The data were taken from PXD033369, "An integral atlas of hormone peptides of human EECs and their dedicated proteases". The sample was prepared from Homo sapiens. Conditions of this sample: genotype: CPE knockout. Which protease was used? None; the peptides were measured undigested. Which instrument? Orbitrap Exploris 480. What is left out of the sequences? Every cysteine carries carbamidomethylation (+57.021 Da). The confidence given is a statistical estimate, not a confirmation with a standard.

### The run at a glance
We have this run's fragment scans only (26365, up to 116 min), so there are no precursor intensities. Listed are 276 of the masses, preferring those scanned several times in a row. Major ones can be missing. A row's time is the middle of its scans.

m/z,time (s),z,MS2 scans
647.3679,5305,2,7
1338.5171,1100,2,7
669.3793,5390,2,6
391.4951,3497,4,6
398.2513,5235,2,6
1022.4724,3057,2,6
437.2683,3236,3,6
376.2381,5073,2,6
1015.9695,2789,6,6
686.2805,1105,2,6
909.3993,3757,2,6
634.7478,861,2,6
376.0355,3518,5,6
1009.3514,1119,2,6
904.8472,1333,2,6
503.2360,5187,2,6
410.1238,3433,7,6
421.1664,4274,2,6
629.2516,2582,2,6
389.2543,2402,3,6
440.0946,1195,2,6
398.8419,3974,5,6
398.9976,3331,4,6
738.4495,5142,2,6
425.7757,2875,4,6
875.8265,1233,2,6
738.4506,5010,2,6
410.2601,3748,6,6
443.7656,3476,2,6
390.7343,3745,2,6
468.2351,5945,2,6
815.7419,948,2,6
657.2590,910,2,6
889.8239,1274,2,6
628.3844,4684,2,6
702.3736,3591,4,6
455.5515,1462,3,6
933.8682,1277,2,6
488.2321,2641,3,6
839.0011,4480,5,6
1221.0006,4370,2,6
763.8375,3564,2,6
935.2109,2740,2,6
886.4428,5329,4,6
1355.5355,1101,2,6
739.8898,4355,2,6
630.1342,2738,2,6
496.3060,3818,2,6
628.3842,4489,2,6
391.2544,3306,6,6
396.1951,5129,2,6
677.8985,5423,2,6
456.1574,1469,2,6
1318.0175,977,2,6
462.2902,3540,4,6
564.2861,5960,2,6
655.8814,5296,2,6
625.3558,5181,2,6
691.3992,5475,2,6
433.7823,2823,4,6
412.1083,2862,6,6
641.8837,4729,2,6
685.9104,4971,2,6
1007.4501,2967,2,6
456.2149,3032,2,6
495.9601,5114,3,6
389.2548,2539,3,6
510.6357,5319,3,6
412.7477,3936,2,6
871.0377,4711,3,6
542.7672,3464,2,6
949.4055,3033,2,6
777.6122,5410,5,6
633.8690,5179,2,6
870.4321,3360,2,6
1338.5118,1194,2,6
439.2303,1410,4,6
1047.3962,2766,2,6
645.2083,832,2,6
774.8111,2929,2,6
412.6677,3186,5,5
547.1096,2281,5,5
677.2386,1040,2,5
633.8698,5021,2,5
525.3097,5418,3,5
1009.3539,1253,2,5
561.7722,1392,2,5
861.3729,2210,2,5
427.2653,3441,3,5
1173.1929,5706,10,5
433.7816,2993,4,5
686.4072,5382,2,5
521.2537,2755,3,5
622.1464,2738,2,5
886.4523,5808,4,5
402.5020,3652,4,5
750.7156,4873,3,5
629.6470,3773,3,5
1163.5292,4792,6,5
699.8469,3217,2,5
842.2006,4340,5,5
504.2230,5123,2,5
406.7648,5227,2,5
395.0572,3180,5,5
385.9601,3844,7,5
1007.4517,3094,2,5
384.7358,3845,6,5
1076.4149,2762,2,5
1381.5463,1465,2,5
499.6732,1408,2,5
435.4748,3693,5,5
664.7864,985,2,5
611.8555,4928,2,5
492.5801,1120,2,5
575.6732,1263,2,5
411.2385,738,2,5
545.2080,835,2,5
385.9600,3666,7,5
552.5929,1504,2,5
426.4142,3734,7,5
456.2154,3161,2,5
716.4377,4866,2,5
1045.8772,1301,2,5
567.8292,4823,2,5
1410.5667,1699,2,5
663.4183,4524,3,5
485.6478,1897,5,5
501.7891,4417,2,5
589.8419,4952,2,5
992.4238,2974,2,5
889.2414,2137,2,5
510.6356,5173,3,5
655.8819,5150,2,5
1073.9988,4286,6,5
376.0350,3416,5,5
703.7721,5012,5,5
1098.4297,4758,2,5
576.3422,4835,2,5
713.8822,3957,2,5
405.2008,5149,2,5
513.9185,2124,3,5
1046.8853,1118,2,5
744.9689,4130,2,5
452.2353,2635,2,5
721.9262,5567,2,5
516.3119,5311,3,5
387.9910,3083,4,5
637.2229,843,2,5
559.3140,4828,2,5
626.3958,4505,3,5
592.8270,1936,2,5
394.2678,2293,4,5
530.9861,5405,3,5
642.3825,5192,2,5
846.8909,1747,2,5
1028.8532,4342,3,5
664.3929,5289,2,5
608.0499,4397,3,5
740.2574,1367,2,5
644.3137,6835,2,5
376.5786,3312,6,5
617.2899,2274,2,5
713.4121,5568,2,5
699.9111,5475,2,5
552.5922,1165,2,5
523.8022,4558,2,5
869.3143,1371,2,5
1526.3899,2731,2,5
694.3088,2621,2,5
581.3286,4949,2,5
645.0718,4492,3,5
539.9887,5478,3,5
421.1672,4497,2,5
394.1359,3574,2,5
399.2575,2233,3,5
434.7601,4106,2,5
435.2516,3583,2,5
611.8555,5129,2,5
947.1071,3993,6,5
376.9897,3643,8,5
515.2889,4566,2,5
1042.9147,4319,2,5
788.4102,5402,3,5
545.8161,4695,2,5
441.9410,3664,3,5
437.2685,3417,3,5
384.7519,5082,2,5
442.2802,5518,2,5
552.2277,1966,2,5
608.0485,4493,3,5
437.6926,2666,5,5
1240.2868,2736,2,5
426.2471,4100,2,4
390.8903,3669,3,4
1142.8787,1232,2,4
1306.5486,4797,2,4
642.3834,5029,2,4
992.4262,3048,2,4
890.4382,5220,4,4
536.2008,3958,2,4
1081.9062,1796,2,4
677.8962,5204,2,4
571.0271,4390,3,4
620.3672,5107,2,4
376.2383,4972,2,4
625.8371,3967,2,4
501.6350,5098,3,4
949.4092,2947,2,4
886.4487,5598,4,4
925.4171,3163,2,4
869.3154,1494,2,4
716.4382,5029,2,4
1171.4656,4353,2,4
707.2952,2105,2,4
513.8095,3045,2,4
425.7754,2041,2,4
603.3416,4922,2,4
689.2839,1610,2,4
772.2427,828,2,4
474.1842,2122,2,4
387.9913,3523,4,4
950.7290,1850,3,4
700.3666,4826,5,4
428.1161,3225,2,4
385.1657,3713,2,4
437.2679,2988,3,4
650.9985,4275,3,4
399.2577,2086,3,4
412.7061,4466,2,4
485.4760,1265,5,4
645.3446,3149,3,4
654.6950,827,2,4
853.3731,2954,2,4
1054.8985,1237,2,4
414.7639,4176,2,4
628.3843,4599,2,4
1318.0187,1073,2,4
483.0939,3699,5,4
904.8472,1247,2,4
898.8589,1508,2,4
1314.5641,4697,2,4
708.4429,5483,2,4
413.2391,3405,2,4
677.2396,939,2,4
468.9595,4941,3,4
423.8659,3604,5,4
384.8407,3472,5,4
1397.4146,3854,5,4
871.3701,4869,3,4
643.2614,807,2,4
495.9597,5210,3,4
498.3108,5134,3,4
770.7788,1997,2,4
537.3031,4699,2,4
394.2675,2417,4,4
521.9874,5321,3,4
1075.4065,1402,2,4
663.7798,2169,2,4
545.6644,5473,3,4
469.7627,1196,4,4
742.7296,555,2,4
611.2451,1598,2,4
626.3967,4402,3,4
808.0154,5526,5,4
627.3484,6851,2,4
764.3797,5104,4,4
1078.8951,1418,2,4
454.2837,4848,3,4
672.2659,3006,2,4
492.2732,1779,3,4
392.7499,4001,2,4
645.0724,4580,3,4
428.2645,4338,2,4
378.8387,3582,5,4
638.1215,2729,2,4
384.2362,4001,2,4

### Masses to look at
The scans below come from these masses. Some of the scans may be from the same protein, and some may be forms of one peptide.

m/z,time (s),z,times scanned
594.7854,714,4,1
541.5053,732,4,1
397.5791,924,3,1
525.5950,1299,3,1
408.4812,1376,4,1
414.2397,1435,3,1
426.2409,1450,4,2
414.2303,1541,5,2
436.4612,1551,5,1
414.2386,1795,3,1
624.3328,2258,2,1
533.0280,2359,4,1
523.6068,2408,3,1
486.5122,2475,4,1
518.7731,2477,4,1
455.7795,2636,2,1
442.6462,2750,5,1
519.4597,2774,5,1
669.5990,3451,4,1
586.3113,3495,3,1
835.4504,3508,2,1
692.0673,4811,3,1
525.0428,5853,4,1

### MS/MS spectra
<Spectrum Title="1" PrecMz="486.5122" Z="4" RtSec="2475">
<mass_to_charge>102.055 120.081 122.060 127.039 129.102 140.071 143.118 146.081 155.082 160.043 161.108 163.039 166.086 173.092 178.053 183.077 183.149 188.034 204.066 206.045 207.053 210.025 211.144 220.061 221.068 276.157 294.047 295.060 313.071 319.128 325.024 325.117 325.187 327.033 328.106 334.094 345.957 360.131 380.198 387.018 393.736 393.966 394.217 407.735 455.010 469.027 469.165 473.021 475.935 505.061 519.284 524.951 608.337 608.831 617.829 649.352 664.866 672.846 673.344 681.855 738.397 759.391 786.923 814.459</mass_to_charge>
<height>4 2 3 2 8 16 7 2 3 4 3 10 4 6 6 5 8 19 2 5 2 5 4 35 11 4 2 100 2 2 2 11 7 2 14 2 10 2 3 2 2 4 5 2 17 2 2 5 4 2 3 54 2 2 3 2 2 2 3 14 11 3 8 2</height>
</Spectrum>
Match: EAGLPLQVRGYPEEKKE (0.90)
From: Chromogranin-A (CHGA, P10645)
Fragment matches: y2 (276.157), y6 (759.391), y6 2+ (380.198), y10 2+ (617.829), y11 2+ (681.855), y12 2+ (738.397), y13 2+ (786.923), y13 3+ (524.951), y11-H2O 2+ (672.846), y11-NH3 2+ (673.344), b2-H2O (183.077), a1 (102.055), a2 (173.092)

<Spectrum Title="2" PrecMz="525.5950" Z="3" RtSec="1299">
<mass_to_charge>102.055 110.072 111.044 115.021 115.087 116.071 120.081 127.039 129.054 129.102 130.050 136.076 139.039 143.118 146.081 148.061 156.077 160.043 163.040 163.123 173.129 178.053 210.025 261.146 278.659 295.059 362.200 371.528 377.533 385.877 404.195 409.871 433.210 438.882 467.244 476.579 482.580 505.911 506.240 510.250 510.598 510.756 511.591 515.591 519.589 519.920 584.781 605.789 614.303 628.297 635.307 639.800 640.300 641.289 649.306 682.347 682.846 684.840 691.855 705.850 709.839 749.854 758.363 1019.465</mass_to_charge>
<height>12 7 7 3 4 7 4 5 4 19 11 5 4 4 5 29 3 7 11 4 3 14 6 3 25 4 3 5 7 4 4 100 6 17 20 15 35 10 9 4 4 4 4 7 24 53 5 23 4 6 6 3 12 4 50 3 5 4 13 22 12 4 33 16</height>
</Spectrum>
Match: RGWRPSSREDSLE (0.90)
From: Chromogranin-A (CHGA, P10645)
Fragment matches: y1 (148.061), y2 (261.146), y9 (1019.465), y12 2+ (709.839), b4 2+ (278.659), b10 2+ (614.303), y1-H2O (130.050), b10-NH3 2+ (605.789), b11-NH3 2+ (649.306), b12-NH3 2+ (705.850), precursor-H2O 3+ (519.589), precursor-NH3 3+ (519.920), imm. E (102.055)

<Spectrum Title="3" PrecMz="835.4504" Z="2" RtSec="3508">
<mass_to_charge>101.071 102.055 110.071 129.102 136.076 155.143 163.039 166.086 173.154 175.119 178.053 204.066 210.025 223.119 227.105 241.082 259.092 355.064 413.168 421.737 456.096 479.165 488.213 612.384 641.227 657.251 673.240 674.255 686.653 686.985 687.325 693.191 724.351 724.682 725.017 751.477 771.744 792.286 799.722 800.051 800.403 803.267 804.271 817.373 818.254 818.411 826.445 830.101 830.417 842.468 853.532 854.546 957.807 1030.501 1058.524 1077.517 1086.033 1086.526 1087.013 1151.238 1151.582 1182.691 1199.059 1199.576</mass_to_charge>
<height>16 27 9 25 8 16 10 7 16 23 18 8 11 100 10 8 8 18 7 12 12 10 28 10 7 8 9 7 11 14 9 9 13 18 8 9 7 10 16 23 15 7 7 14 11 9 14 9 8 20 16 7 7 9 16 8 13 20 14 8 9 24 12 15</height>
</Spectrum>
Match: SREDSLEAGLPLQVR (0.90)
From: Chromogranin-A (CHGA, P10645)
Fragment matches: y1 (175.119), y5 (612.384), y8 (853.532), y11 (1182.691), b4 (488.213), b7 (817.373), b10 (1058.524), precursor-H2O 2+ (826.445), imm. Q (101.071), imm. E (102.055)

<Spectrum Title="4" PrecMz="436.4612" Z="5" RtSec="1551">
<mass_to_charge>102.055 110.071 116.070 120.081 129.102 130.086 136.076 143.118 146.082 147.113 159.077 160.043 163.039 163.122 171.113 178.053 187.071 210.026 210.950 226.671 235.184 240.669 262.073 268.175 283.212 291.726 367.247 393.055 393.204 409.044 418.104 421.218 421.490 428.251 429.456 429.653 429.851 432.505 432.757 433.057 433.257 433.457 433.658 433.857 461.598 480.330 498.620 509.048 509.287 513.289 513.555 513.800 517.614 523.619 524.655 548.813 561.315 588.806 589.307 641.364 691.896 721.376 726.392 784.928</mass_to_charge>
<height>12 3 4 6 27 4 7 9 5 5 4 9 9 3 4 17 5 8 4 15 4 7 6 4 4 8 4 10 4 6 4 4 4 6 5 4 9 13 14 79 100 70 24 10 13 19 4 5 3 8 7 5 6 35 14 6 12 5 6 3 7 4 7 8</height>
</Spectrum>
Match: KRVLLGETGKEKLPRYYK (0.90)
From: Small ribosomal subunit protein uS17 (RPS11, P62280)
Fragment matches: y1 (147.113), y5 (726.392), y8 2+ (548.813), y10 2+ (641.364), y11 2+ (691.896), y11 3+ (461.598), y13 2+ (784.928), y13 3+ (523.619), y14 3+ (561.315), y1-H2O (129.102), y1-NH3 (130.086), b2-NH3 (268.175), b3-NH3 (367.247), b4-NH3 (480.330), b4-NH3 2+ (240.669), precursor-NH3 5+ (433.057), imm. E (102.055), imm. Y (136.076), precursor-NH3 5+ isotope (433.257), precursor-NH3 5+ 2nd isotope (433.457), precursor-NH3 5+ 3rd isotope (433.658)

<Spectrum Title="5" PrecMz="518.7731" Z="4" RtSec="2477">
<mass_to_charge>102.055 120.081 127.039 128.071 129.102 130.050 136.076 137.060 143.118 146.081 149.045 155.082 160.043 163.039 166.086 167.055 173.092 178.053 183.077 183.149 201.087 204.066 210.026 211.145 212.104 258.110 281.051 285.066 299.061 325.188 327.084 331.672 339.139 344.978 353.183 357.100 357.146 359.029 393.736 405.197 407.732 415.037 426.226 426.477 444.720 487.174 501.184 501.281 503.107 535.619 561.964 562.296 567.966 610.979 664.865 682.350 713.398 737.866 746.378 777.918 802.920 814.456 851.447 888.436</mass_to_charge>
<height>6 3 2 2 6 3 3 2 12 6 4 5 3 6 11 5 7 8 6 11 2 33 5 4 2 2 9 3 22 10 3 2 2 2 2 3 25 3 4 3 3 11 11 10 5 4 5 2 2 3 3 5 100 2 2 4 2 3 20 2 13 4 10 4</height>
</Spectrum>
Relative to scan 1, this peptide measures about 129.04 Da heavier. Moved by the same mass, divided by the ion's charge: that scan's y2 to 405.197 (y3 here), y6 to 888.436 (y7 here), y6 2+ to 444.720 (y7 2+ here), y10 2+ to 682.350 (y11 2+ here), y11 2+ to 746.378 (y12 2+ here).
Match: EAGLPLQVRGYPEEKKEE (0.99)
From: Chromogranin-A (CHGA, P10645)
Fragment matches: y3 (405.197), y5 2+ (331.672), y7 (888.436), y7 2+ (444.720), y11 2+ (682.350), y12 2+ (746.378), y13 2+ (802.920), y13 3+ (535.619), y14 2+ (851.447), y14 3+ (567.966), b2 (201.087), b3 (258.110), y1-H2O (130.050), y12-NH3 2+ (737.866), b2-H2O (183.077), b4-H2O (353.183), a1 (102.055), a2 (173.092), internal LP-CO (183.149), internal LP (211.145), imm. Y (136.076)

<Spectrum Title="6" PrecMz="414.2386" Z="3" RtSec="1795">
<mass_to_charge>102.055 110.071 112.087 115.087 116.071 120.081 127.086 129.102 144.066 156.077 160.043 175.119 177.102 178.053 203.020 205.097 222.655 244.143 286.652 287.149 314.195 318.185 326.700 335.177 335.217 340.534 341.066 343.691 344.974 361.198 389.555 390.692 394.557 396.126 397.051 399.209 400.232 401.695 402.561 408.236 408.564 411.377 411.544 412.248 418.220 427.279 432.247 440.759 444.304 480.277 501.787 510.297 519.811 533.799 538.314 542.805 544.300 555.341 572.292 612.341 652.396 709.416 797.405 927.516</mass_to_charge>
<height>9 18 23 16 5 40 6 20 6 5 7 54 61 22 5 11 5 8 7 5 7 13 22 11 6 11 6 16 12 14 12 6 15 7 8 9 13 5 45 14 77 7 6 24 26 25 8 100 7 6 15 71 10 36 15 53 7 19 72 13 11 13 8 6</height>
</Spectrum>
Match: GFRGPGPQLRR (0.99)
From: Chromogranin-A (CHGA, P10645)
Fragment matches: y1 (175.119), y3 (444.304), y3 2+ (222.655), y7 2+ (412.248), y8 2+ (440.759), b2 (205.097), b3 (361.198), b4 (418.220), b6 (572.292), b6 2+ (286.652), b7 2+ (335.177), b8 (797.405), b8 2+ (399.209), b10 2+ (533.799), y2-NH3 (314.195), y3-NH3 (427.279), y4-NH3 (555.341), y5-NH3 (652.396), y5-NH3 2+ (326.700), y6-NH3 (709.416), y8-NH3 2+ (432.247), y9-NH3 2+ (510.297), b8-NH3 2+ (390.692), a2 (177.102), a6 (544.300), precursor-H2O 3+ (408.236), precursor-NH3 3+ (408.564), imm. R-NH3 (112.087), imm. F (120.081)

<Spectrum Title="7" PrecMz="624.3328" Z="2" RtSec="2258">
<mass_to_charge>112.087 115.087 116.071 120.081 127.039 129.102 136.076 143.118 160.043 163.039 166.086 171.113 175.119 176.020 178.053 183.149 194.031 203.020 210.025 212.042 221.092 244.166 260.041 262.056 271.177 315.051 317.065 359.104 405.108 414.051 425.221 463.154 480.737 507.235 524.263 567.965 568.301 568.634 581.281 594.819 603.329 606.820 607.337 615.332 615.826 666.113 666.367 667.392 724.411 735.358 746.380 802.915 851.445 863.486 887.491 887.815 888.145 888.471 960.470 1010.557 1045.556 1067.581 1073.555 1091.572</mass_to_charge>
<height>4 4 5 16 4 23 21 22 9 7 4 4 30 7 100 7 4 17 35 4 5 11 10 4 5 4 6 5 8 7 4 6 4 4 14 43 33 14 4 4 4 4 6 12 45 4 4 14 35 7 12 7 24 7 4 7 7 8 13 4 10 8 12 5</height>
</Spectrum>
Match: YGFRGPGPQLR (0.90)
From: Chromogranin-A (CHGA, P10645)
Fragment matches: y1 (175.119), y6 (667.392), y7 (724.411), b2 (221.092), b4 (524.263), b5 (581.281), b7 (735.358), b9 (960.470), b9 2+ (480.737), b10 (1073.555), y2-NH3 (271.177), y8-NH3 (863.486), y9-NH3 (1010.557), y10-NH3 (1067.581), b4-NH3 (507.235), a10 (1045.556), precursor-H2O 2+ (615.332), precursor-NH3 2+ (615.826), imm. R-NH3 (112.087), imm. F (120.081), imm. Y (136.076)

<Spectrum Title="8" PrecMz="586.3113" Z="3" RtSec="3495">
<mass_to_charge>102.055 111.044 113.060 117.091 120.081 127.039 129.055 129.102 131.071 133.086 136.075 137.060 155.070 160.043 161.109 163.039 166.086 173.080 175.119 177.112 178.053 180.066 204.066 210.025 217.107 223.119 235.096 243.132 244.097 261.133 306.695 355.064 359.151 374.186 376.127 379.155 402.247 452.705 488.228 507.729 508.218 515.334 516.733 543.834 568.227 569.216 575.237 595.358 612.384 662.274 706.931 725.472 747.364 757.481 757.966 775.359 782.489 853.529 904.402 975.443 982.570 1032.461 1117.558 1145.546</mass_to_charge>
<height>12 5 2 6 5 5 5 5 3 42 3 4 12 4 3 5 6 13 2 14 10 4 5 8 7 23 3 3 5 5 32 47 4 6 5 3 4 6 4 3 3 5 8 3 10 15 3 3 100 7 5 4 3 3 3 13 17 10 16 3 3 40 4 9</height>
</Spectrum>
Against scan 3, the neutral mass is about 87.03 Da heavier. Recurring here: scan 3's y1, y5 and y8. Moved by the same mass: that scan's b7 to 904.402 (b8 here), b10 to 1145.546 (b11 here).
Match: SSREDSLEAGLPLQVR (0.99)
From: Chromogranin-A (CHGA, P10645)
Fragment matches: y1 (175.119), y3 (402.247), y4 (515.334), y5 (612.384), y5 2+ (306.695), y6 (725.472), y7 (782.489), y8 (853.529), y9 (982.570), b6 (662.274), b7 (775.359), b8 (904.402), b8 2+ (452.705), b9 (975.443), b9 2+ (488.228), b10 (1032.461), b10 2+ (516.733), b11 (1145.546), y5-NH3 (595.358), b10-H2O 2+ (507.729), b10-NH3 2+ (508.218), a7 (747.364), internal LE (243.132), imm. E (102.055)

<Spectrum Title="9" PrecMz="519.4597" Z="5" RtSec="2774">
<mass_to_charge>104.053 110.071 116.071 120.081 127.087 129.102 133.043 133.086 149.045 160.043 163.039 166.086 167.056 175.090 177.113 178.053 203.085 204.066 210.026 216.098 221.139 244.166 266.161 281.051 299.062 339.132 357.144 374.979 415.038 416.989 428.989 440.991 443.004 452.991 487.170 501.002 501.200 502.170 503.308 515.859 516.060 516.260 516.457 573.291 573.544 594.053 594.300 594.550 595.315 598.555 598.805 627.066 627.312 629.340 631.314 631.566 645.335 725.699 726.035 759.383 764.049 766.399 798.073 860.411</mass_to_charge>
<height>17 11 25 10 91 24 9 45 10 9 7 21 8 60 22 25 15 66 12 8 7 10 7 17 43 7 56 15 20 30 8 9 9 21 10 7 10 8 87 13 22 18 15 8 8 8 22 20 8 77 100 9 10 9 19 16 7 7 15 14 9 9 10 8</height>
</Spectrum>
Match: AMTNLRQCSTSKLLEACTFHKP (0.90)
From: Serotransferrin (TF, Q29443, Bos taurus), a common contaminant
Fragment matches: y1 (116.071), y2 (244.166), y5 (629.340), y7 (860.411), y13 2+ (766.399), y18 3+ (726.035), y19 3+ (764.049), b2 (203.085), a2 (175.090), precursor-H2O 5+ (515.859), precursor-NH3 5+ (516.060), imm. M (104.053), imm. H (110.071), imm. F (120.081), imm. C(cam) (133.043), precursor-NH3 5+ isotope (516.260), precursor-NH3 5+ 2nd isotope (516.457)

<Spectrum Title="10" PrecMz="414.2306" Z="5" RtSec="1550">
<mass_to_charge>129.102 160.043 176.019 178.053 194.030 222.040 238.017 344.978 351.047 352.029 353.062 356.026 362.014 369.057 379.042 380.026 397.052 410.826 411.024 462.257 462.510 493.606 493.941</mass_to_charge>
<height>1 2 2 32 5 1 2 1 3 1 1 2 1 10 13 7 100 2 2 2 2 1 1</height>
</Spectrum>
Match: GFRGPGPQLRRGWRPSSR (0.60)
From: Chromogranin-A (CHGA, P10645), if the peptide is right
Fragment matches: precursor-NH3 5+ (410.826), precursor-NH3 5+ isotope (411.024)

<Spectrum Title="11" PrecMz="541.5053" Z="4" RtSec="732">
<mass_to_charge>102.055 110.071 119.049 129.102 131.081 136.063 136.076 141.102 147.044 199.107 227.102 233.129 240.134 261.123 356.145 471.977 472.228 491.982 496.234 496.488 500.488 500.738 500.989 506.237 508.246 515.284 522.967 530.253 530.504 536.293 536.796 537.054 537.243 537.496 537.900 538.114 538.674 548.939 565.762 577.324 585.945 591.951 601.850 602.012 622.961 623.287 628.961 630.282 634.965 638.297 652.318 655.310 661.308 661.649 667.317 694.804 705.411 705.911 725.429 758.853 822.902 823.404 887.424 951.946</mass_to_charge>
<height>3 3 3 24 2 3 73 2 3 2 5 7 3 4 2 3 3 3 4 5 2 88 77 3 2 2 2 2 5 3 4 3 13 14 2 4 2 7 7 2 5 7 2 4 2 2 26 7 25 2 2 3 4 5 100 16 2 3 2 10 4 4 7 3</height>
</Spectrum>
Match: YPEEKKEEEGSANRRPED (0.90)
From: Chromogranin-A (CHGA, P10645)
Fragment matches: y10 2+ (565.762), y11 2+ (630.282), y12 2+ (694.804), y13 2+ (758.853), y13 3+ (506.237), y14 2+ (822.902), y14 3+ (548.939), y15 2+ (887.424), y15 3+ (591.951), y16 2+ (951.946), y16 3+ (634.965), y17 3+ (667.317), y17 4+ (500.738), b2 (261.123), y5-NH3 (655.310), b8-H2O 2+ (508.246), a2 (233.129), precursor-NH3 4+ (537.243), internal PE-CO (199.107), internal PE (227.102), internal PEE (356.145), internal EEKK (515.284), imm. E (102.055), imm. Y (136.076), y17 4+ isotope (500.989), precursor-NH3 4+ isotope (537.496), y14 2+ isotope (823.404)

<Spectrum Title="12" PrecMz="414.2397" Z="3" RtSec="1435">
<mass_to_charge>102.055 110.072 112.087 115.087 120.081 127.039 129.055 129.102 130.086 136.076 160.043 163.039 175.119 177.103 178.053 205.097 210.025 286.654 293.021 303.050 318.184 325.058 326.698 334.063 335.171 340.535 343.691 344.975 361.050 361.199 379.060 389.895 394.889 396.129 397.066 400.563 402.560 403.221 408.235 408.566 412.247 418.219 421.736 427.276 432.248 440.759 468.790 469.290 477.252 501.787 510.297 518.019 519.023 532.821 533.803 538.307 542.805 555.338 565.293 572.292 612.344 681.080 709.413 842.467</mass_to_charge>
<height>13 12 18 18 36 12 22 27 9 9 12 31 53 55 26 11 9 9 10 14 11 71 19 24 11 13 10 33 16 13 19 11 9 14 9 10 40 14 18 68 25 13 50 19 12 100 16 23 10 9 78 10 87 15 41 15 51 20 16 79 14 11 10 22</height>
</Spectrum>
Same precursor as scan 6, but 6 min earlier. Recurring here: scan 6's b4, b6, b6 2+, b7 2+, b10 2+, y1, y7 2+ and y8 2+.
Match: GFRGPGPQLRR (0.99)
From: Chromogranin-A (CHGA, P10645)
Fragment matches: y1 (175.119), y7 2+ (412.247), y8 2+ (440.759), b2 (205.097), b3 (361.199), b4 (418.219), b6 (572.292), b6 2+ (286.654), b7 2+ (335.171), b10 2+ (533.803), y3-NH3 (427.276), y4-NH3 (555.338), y5-NH3 2+ (326.698), y6-NH3 (709.413), y8-NH3 2+ (432.248), y9-NH3 2+ (510.297), a2 (177.103), precursor-H2O 3+ (408.235), precursor-NH3 3+ (408.566), imm. R-NH3 (112.087), imm. F (120.081)

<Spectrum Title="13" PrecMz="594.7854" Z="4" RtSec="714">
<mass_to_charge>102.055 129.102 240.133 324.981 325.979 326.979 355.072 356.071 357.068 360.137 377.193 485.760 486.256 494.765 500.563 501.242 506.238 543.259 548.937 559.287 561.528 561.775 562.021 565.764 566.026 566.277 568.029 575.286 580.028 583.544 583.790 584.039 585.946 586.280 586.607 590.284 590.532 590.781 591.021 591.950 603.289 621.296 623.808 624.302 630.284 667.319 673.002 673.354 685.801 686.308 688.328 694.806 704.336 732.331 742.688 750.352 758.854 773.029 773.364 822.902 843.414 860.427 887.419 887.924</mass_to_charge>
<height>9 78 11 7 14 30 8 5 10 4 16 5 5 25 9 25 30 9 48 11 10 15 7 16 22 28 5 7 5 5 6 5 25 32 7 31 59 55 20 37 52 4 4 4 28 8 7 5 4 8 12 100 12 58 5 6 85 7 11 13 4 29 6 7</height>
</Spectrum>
Against scan 11, this peptide measures about 213.12 Da heavier. Shared peaks include scan 11's y12 2+, y13 2+, y13 3+, y14 2+, y14 3+, y15 2+, y15 3+ and y17 3+.
Match: RGYPEEKKEEEGSANRRPED (0.90)
From: Chromogranin-A (CHGA, P10645)
Fragment matches: y3 (360.137), y9 2+ (501.242), y10 2+ (565.764), y11 2+ (630.284), y12 2+ (694.806), y13 2+ (758.854), y13 3+ (506.238), y14 2+ (822.902), y14 3+ (548.937), y15 2+ (887.419), y15 3+ (591.950), y17 3+ (667.319), b3 (377.193), b5 (603.289), b6 (732.331), b7 (860.427), b8 2+ (494.765), b9 2+ (559.287), b10 2+ (623.808), b11 2+ (688.328), b17 3+ (673.002), y12-H2O 2+ (685.801), b8-H2O 2+ (485.760), b8-NH3 2+ (486.256), a6 (704.336), precursor-H2O 4+ (590.284), precursor-NH3 4+ (590.532), imm. E (102.055), precursor-NH3 4+ isotope (590.781), y15 2+ isotope (887.924)

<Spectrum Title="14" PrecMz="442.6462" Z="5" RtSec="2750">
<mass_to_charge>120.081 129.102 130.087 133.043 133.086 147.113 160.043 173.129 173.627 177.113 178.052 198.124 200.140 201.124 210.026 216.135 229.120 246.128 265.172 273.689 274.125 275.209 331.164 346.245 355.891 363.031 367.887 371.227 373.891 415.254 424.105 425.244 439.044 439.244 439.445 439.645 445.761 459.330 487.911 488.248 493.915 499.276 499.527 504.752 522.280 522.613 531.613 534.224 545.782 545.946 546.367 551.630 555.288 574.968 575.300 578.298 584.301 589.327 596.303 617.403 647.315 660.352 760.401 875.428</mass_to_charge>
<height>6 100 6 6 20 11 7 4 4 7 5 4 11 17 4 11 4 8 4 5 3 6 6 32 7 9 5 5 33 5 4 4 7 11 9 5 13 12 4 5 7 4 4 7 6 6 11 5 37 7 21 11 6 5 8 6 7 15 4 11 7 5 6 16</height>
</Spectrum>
Match: SKDLLFRDDTKCLASIAKK (0.99)
From: Serotransferrin (TF, Q29443, Bos taurus), a common contaminant
Fragment matches: y1 (147.113), y2 (275.209), y3 (346.245), y3 2+ (173.627), y4 (459.330), y5 (546.367), y5 2+ (273.689), y6 (617.403), y8 2+ (445.761), y10 3+ (373.891), y14 3+ (551.630), y15 3+ (589.327), b2 (216.135), b3 (331.164), b9 2+ (545.782), b10 2+ (596.303), b11 2+ (660.352), b12 3+ (493.915), b13 3+ (531.613), b14 3+ (555.288), b15 3+ (584.301), y1-H2O (129.102), y1-NH3 (130.087), y5-NH3 2+ (265.172), b2-H2O (198.124), precursor-H2O 5+ (439.044), precursor-NH3 5+ (439.244), internal SI-CO (173.129), internal AK (200.140), internal SI (201.124), internal DL (229.120), imm. F (120.081), imm. C(cam) (133.043), precursor-NH3 5+ isotope (439.445), precursor-NH3 5+ 2nd isotope (439.645)

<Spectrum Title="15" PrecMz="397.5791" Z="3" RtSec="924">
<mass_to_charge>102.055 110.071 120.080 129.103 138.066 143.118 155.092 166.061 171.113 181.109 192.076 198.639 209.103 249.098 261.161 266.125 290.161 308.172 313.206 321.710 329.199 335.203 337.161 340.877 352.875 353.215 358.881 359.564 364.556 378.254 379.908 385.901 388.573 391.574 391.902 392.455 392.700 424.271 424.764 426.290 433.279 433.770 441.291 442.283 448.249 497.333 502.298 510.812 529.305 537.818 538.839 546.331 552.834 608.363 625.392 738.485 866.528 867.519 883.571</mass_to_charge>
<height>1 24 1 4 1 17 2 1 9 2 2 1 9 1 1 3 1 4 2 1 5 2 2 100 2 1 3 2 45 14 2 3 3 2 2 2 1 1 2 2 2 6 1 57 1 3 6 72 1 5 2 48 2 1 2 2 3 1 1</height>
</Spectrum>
Match: VAHQLQALRR-(amid) (0.99)
From: Chromogranin-A (CHGA, P10645)
Fragment matches: y5 2+ (321.710), y6 2+ (378.254), y7 2+ (442.283), y8 2+ (510.812), y8 3+ (340.877), y9 2+ (546.331), y9 3+ (364.556), b2 (171.113), b3 (308.172), y2-NH3 (313.206), y3-NH3 (426.290), y4-NH3 (497.333), y5-NH3 (625.392), y7-NH3 (866.528), y7-NH3 2+ (433.770), y8-NH3 2+ (502.298), y9-NH3 2+ (537.818), b3-H2O (290.161), a2 (143.118), precursor-H2O 3+ (391.574), precursor-NH3 3+ (391.902), internal AH-CO (181.109), internal AH (209.103), internal HQ (266.125), internal AHQ (337.161), imm. H (110.071)

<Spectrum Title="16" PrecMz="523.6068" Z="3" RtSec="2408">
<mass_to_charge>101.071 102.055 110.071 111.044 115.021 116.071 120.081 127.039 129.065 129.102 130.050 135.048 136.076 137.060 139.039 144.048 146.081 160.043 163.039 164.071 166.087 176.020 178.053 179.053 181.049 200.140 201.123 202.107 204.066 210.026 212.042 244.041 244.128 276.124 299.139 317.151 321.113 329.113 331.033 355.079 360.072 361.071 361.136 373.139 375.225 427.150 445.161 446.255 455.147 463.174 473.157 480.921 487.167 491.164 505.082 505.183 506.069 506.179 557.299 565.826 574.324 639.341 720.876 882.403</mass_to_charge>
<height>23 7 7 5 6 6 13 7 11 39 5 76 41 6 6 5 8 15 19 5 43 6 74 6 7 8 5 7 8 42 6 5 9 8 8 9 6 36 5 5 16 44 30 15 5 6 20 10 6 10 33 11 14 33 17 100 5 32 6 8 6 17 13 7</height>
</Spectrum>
Match: GAYM(ox)TKVDLQAKLD (0.90)
From: Keratin, type II cytoskeletal 1 (KRT1, P04264) (or a close relative), a common contaminant
Fragment matches: y3 (375.225), y4 (446.255), y5 (574.324), y10 2+ (565.826), y11 2+ (639.341), y12 2+ (720.876), y12 3+ (480.921), b2 (129.065), b8 (882.403), y5-NH3 (557.299), a2 (101.071), imm. Y (136.076)

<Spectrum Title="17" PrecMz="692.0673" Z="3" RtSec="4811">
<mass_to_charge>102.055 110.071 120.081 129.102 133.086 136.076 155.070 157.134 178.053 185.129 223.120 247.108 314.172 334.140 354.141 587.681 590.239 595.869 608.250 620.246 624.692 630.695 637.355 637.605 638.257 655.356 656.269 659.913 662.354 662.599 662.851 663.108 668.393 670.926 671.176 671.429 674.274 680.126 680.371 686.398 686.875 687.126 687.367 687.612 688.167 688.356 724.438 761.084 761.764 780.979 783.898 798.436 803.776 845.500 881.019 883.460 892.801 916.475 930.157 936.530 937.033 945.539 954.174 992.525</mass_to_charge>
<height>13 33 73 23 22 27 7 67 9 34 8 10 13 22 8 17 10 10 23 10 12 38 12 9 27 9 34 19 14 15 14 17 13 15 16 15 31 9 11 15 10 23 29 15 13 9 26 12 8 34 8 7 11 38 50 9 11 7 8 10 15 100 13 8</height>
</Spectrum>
Match: AIEAELEKVAHQLQALRR-(amid) (0.90)
From: Chromogranin-A (CHGA, P10645)
Fragment matches: y10 2+ (595.869), y11 2+ (659.913), y12 2+ (724.438), y13 2+ (780.979), y14 2+ (845.500), y15 2+ (881.019), y15 3+ (587.681), y16 2+ (945.539), y16 3+ (630.695), y17 3+ (668.393), b2 (185.129), b3 (314.172), y16-H2O 2+ (936.530), y16-NH3 2+ (937.033), a2 (157.134), precursor-NH3 3+ (686.398), imm. E (102.055), imm. H (110.071)

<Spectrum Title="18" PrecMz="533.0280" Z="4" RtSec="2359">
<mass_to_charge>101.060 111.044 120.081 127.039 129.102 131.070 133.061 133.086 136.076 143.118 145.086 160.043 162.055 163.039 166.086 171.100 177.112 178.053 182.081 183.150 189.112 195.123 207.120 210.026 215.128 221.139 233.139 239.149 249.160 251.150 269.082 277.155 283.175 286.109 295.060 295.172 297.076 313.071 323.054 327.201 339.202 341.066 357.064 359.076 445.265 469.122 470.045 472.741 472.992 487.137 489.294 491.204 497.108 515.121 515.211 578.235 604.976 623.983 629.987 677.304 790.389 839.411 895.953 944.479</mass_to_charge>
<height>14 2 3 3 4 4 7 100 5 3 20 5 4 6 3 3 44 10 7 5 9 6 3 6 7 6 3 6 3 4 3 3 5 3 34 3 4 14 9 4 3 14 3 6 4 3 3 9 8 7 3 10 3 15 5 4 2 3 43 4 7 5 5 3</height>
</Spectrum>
Match: AGLPLQVRGYPEEKKEEEG (0.60)
From: Chromogranin-A (CHGA, P10645), if the peptide is right
Fragment matches: y14 2+ (839.411), y15 2+ (895.953), y16 2+ (944.479), y16 3+ (629.987), y16 4+ (472.741), b4 (339.202), imm. Y (136.076), y16 4+ isotope (472.992)

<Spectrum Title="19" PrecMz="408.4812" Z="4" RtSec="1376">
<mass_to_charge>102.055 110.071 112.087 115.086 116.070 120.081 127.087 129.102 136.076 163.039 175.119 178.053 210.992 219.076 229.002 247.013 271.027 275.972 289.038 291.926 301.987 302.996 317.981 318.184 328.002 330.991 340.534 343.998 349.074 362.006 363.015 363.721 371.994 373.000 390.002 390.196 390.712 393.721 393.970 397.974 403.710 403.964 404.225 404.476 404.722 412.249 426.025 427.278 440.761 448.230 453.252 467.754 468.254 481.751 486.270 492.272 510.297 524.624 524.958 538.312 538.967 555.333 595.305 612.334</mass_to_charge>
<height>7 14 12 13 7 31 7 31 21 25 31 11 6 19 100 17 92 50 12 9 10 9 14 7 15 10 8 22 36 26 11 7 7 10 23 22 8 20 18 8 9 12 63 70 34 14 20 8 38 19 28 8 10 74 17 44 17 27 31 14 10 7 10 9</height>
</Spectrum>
Compared with scan 12, the neutral mass is about 390.20 Da heavier. Shared peaks include scan 12's y1, y7 2+ and y8 2+. Shifted by that mass, divided by the ion's charge: scan 12's b2 to 595.305 (b5 here), b6 2+ to 481.751 (b9 2+ here).
Match: RAYGFRGPGPQLRR (0.99)
From: Chromogranin-A (CHGA, P10645)
Fragment matches: y1 (175.119), y6 2+ (363.721), y7 2+ (412.249), y8 2+ (440.761), y13 3+ (492.272), b4 (448.230), b5 (595.305), b9 2+ (481.751), b13 3+ (486.270), y3-NH3 (427.278), y4-NH3 (555.333), y9-NH3 2+ (510.297), precursor-NH3 4+ (404.225), imm. R-NH3 (112.087), imm. F (120.081), imm. Y (136.076), precursor-NH3 4+ isotope (404.476)

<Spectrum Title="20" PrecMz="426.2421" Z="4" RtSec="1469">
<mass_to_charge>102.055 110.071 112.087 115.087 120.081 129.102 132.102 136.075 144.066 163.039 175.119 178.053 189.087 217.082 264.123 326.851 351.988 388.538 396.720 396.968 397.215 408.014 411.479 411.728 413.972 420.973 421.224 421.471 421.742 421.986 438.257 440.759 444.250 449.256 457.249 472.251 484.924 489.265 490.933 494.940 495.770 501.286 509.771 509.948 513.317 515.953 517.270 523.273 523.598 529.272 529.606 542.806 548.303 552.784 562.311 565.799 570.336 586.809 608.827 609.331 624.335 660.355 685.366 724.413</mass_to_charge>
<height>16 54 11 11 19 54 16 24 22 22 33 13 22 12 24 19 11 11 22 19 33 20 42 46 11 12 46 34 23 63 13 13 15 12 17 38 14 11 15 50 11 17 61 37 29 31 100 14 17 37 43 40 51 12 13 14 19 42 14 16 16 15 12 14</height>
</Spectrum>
Match: RARAYGFRGPGPQLR (0.99)
From: Chromogranin-A (CHGA, P10645)
Fragment matches: y1 (175.119), y4 (513.317), y5 (570.336), y7 (724.413), y8 2+ (440.759), y10 2+ (542.806), y11 2+ (624.335), y14 3+ (515.953), b7 2+ (411.728), b8 3+ (326.851), b11 3+ (397.215), b13 3+ (472.251), b14 3+ (509.948), b4-NH3 (438.257), b9-NH3 2+ (509.771), b11-NH3 2+ (586.809), precursor-H2O 4+ (421.742), precursor-NH3 4+ (421.986), imm. R-NH3 (112.087), imm. F (120.081), imm. Y (136.075)

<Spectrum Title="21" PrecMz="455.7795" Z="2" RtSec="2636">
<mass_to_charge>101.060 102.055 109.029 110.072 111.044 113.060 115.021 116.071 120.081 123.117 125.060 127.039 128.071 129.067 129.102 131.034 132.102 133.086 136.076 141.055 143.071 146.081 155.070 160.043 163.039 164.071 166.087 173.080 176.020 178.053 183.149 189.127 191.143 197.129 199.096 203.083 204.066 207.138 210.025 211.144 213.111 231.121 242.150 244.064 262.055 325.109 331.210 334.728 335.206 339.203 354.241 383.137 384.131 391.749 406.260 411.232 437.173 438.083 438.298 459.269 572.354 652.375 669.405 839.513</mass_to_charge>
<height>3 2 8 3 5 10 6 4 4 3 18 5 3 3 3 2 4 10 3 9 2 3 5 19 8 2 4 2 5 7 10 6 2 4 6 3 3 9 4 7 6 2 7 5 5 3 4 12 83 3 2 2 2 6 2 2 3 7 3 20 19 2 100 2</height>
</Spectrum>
Match: AGLPLQVRG (0.99)
From: Chromogranin-A (CHGA, P10645)
Fragment matches: y3 (331.210), y4 (459.269), y5 (572.354), y6 (669.405), y6 2+ (335.206), y7 2+ (391.749), y8 (839.513), b2 (129.067), b3 (242.150), b4 (339.203), y6-NH3 (652.375), internal LP-CO (183.149), internal LP (211.144)

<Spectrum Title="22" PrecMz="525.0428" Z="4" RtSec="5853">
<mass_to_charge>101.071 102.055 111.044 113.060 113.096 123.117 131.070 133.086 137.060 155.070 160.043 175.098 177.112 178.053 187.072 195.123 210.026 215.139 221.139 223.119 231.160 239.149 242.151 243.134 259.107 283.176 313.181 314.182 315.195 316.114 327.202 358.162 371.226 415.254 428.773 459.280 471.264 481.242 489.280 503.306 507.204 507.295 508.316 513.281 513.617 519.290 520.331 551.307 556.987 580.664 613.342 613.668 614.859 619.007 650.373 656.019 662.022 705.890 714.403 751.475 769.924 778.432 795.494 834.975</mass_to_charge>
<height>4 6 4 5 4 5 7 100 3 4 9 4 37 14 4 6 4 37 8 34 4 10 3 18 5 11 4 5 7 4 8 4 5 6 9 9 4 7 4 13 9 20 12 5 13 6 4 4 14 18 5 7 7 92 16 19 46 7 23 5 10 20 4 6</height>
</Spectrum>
Match: LEDALQQAKEDLARLLRD (0.90)
From: Keratin, type II cytoskeletal 1 (KRT1, P04264) (or a close relative), a common contaminant
Fragment matches: y7 2+ (428.773), y10 2+ (614.859), y11 2+ (650.373), y12 2+ (714.403), y13 2+ (778.432), y13 3+ (519.290), y14 2+ (834.975), y14 3+ (556.987), y15 3+ (580.664), y16 3+ (619.007), y17 3+ (662.022), b2 (243.134), b3 (358.162), y12-NH3 2+ (705.890), y13-NH3 2+ (769.924), a2 (215.139), internal DA (187.072), internal LQ (242.151), internal EDA (316.114), imm. Q (101.071), imm. E (102.055)

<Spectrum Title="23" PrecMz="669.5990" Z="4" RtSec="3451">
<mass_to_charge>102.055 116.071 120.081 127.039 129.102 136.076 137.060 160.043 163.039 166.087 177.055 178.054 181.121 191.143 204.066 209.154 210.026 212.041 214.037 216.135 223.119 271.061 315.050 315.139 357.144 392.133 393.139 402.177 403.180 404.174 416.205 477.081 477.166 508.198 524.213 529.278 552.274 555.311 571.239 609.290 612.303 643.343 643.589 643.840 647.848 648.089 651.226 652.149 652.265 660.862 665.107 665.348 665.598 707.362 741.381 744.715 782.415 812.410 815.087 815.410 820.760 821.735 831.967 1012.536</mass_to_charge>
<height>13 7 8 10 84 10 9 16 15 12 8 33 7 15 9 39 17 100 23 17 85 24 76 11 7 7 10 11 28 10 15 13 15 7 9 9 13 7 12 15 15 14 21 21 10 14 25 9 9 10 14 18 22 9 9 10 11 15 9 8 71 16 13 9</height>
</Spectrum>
Against scan 14, the neutral mass is about 466.17 Da heavier. Recurring here: scan 14's b2. Shifted by that mass, divided by the ion's charge: that scan's y2 to 741.381 (y6 here), y3 to 812.410 (y7 here), y5 to 1012.536 (y9 here), y10 3+ to 529.278 (y14 3+ here), y15 3+ to 744.715 (y19 3+ here).
Match: SKDLLFRDDTKCLASIAKKTYDS (0.90)
From: Serotransferrin (TF, Q29443, Bos taurus), a common contaminant
Fragment matches: y6 (741.381), y7 (812.410), y9 (1012.536), y14 3+ (529.278), y19 3+ (744.715), y20 3+ (782.415), y21 3+ (820.760), y22 4+ (647.848), b2 (216.135), b3 2+ (166.087), precursor-H2O 4+ (665.107), precursor-NH3 4+ (665.348), imm. F (120.081), imm. Y (136.076), precursor-NH3 4+ isotope (665.598)

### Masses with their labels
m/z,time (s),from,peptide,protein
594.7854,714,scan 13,RGYPEEKKEEEGSANRRPED,CHGA
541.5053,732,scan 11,YPEEKKEEEGSANRRPED,CHGA
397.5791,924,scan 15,VAHQLQALRR-(amid),CHGA
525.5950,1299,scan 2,RGWRPSSREDSLE,CHGA
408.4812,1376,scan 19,RAYGFRGPGPQLRR,CHGA
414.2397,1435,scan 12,GFRGPGPQLRR,CHGA
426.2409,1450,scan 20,RARAYGFRGPGPQLR,CHGA
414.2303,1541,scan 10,GFRGPGPQLRRGWRPSSR (uncertain),"CHGA, if the peptide is right"
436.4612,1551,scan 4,KRVLLGETGKEKLPRYYK,RPS11
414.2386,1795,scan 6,GFRGPGPQLRR,CHGA
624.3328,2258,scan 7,YGFRGPGPQLR,CHGA
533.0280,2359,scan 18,AGLPLQVRGYPEEKKEEEG (uncertain),"CHGA, if the peptide is right"
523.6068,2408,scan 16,GAYM(ox)TKVDLQAKLD,"KRT1 (or a close relative), a contaminant"
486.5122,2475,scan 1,EAGLPLQVRGYPEEKKE,CHGA
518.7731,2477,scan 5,EAGLPLQVRGYPEEKKEE,CHGA
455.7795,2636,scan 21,AGLPLQVRG,CHGA
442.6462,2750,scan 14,SKDLLFRDDTKCLASIAKK,"TF of Bos taurus, a contaminant"
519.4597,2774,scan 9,AMTNLRQCSTSKLLEACTFHKP,"TF of Bos taurus, a contaminant"
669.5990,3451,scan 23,SKDLLFRDDTKCLASIAKKTYDS,"TF of Bos taurus, a contaminant"
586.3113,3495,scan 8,SSREDSLEAGLPLQVR,CHGA
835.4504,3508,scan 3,SREDSLEAGLPLQVR,CHGA
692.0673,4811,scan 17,AIEAELEKVAHQLQALRR-(amid),CHGA
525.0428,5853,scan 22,LEDALQQAKEDLARLLRD,"KRT1 (or a close relative), a contaminant"

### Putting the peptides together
- Scans 1, 2, 3, 5, 6, 7, 8, 11, 12, 13, 15, 17, 19, 20 and 21: 14 peptides of Chromogranin-A (CHGA, P10645). These scans cover residues 377-431 and 439-456 of its 457 residues. Scans 10 and 18 may belong here too.
- Scans 9, 14 and 23: 3 peptides of Serotransferrin (TF, Q29443, Bos taurus), a common contaminant. These scans cover residues 652-674 and 683-704 of its 704 residues.
- Scans 16 and 22: 2 peptides of Keratin, type II cytoskeletal 1 (KRT1, P04264), a common contaminant. These scans cover residues 293-306 and 447-464 of its 644 residues.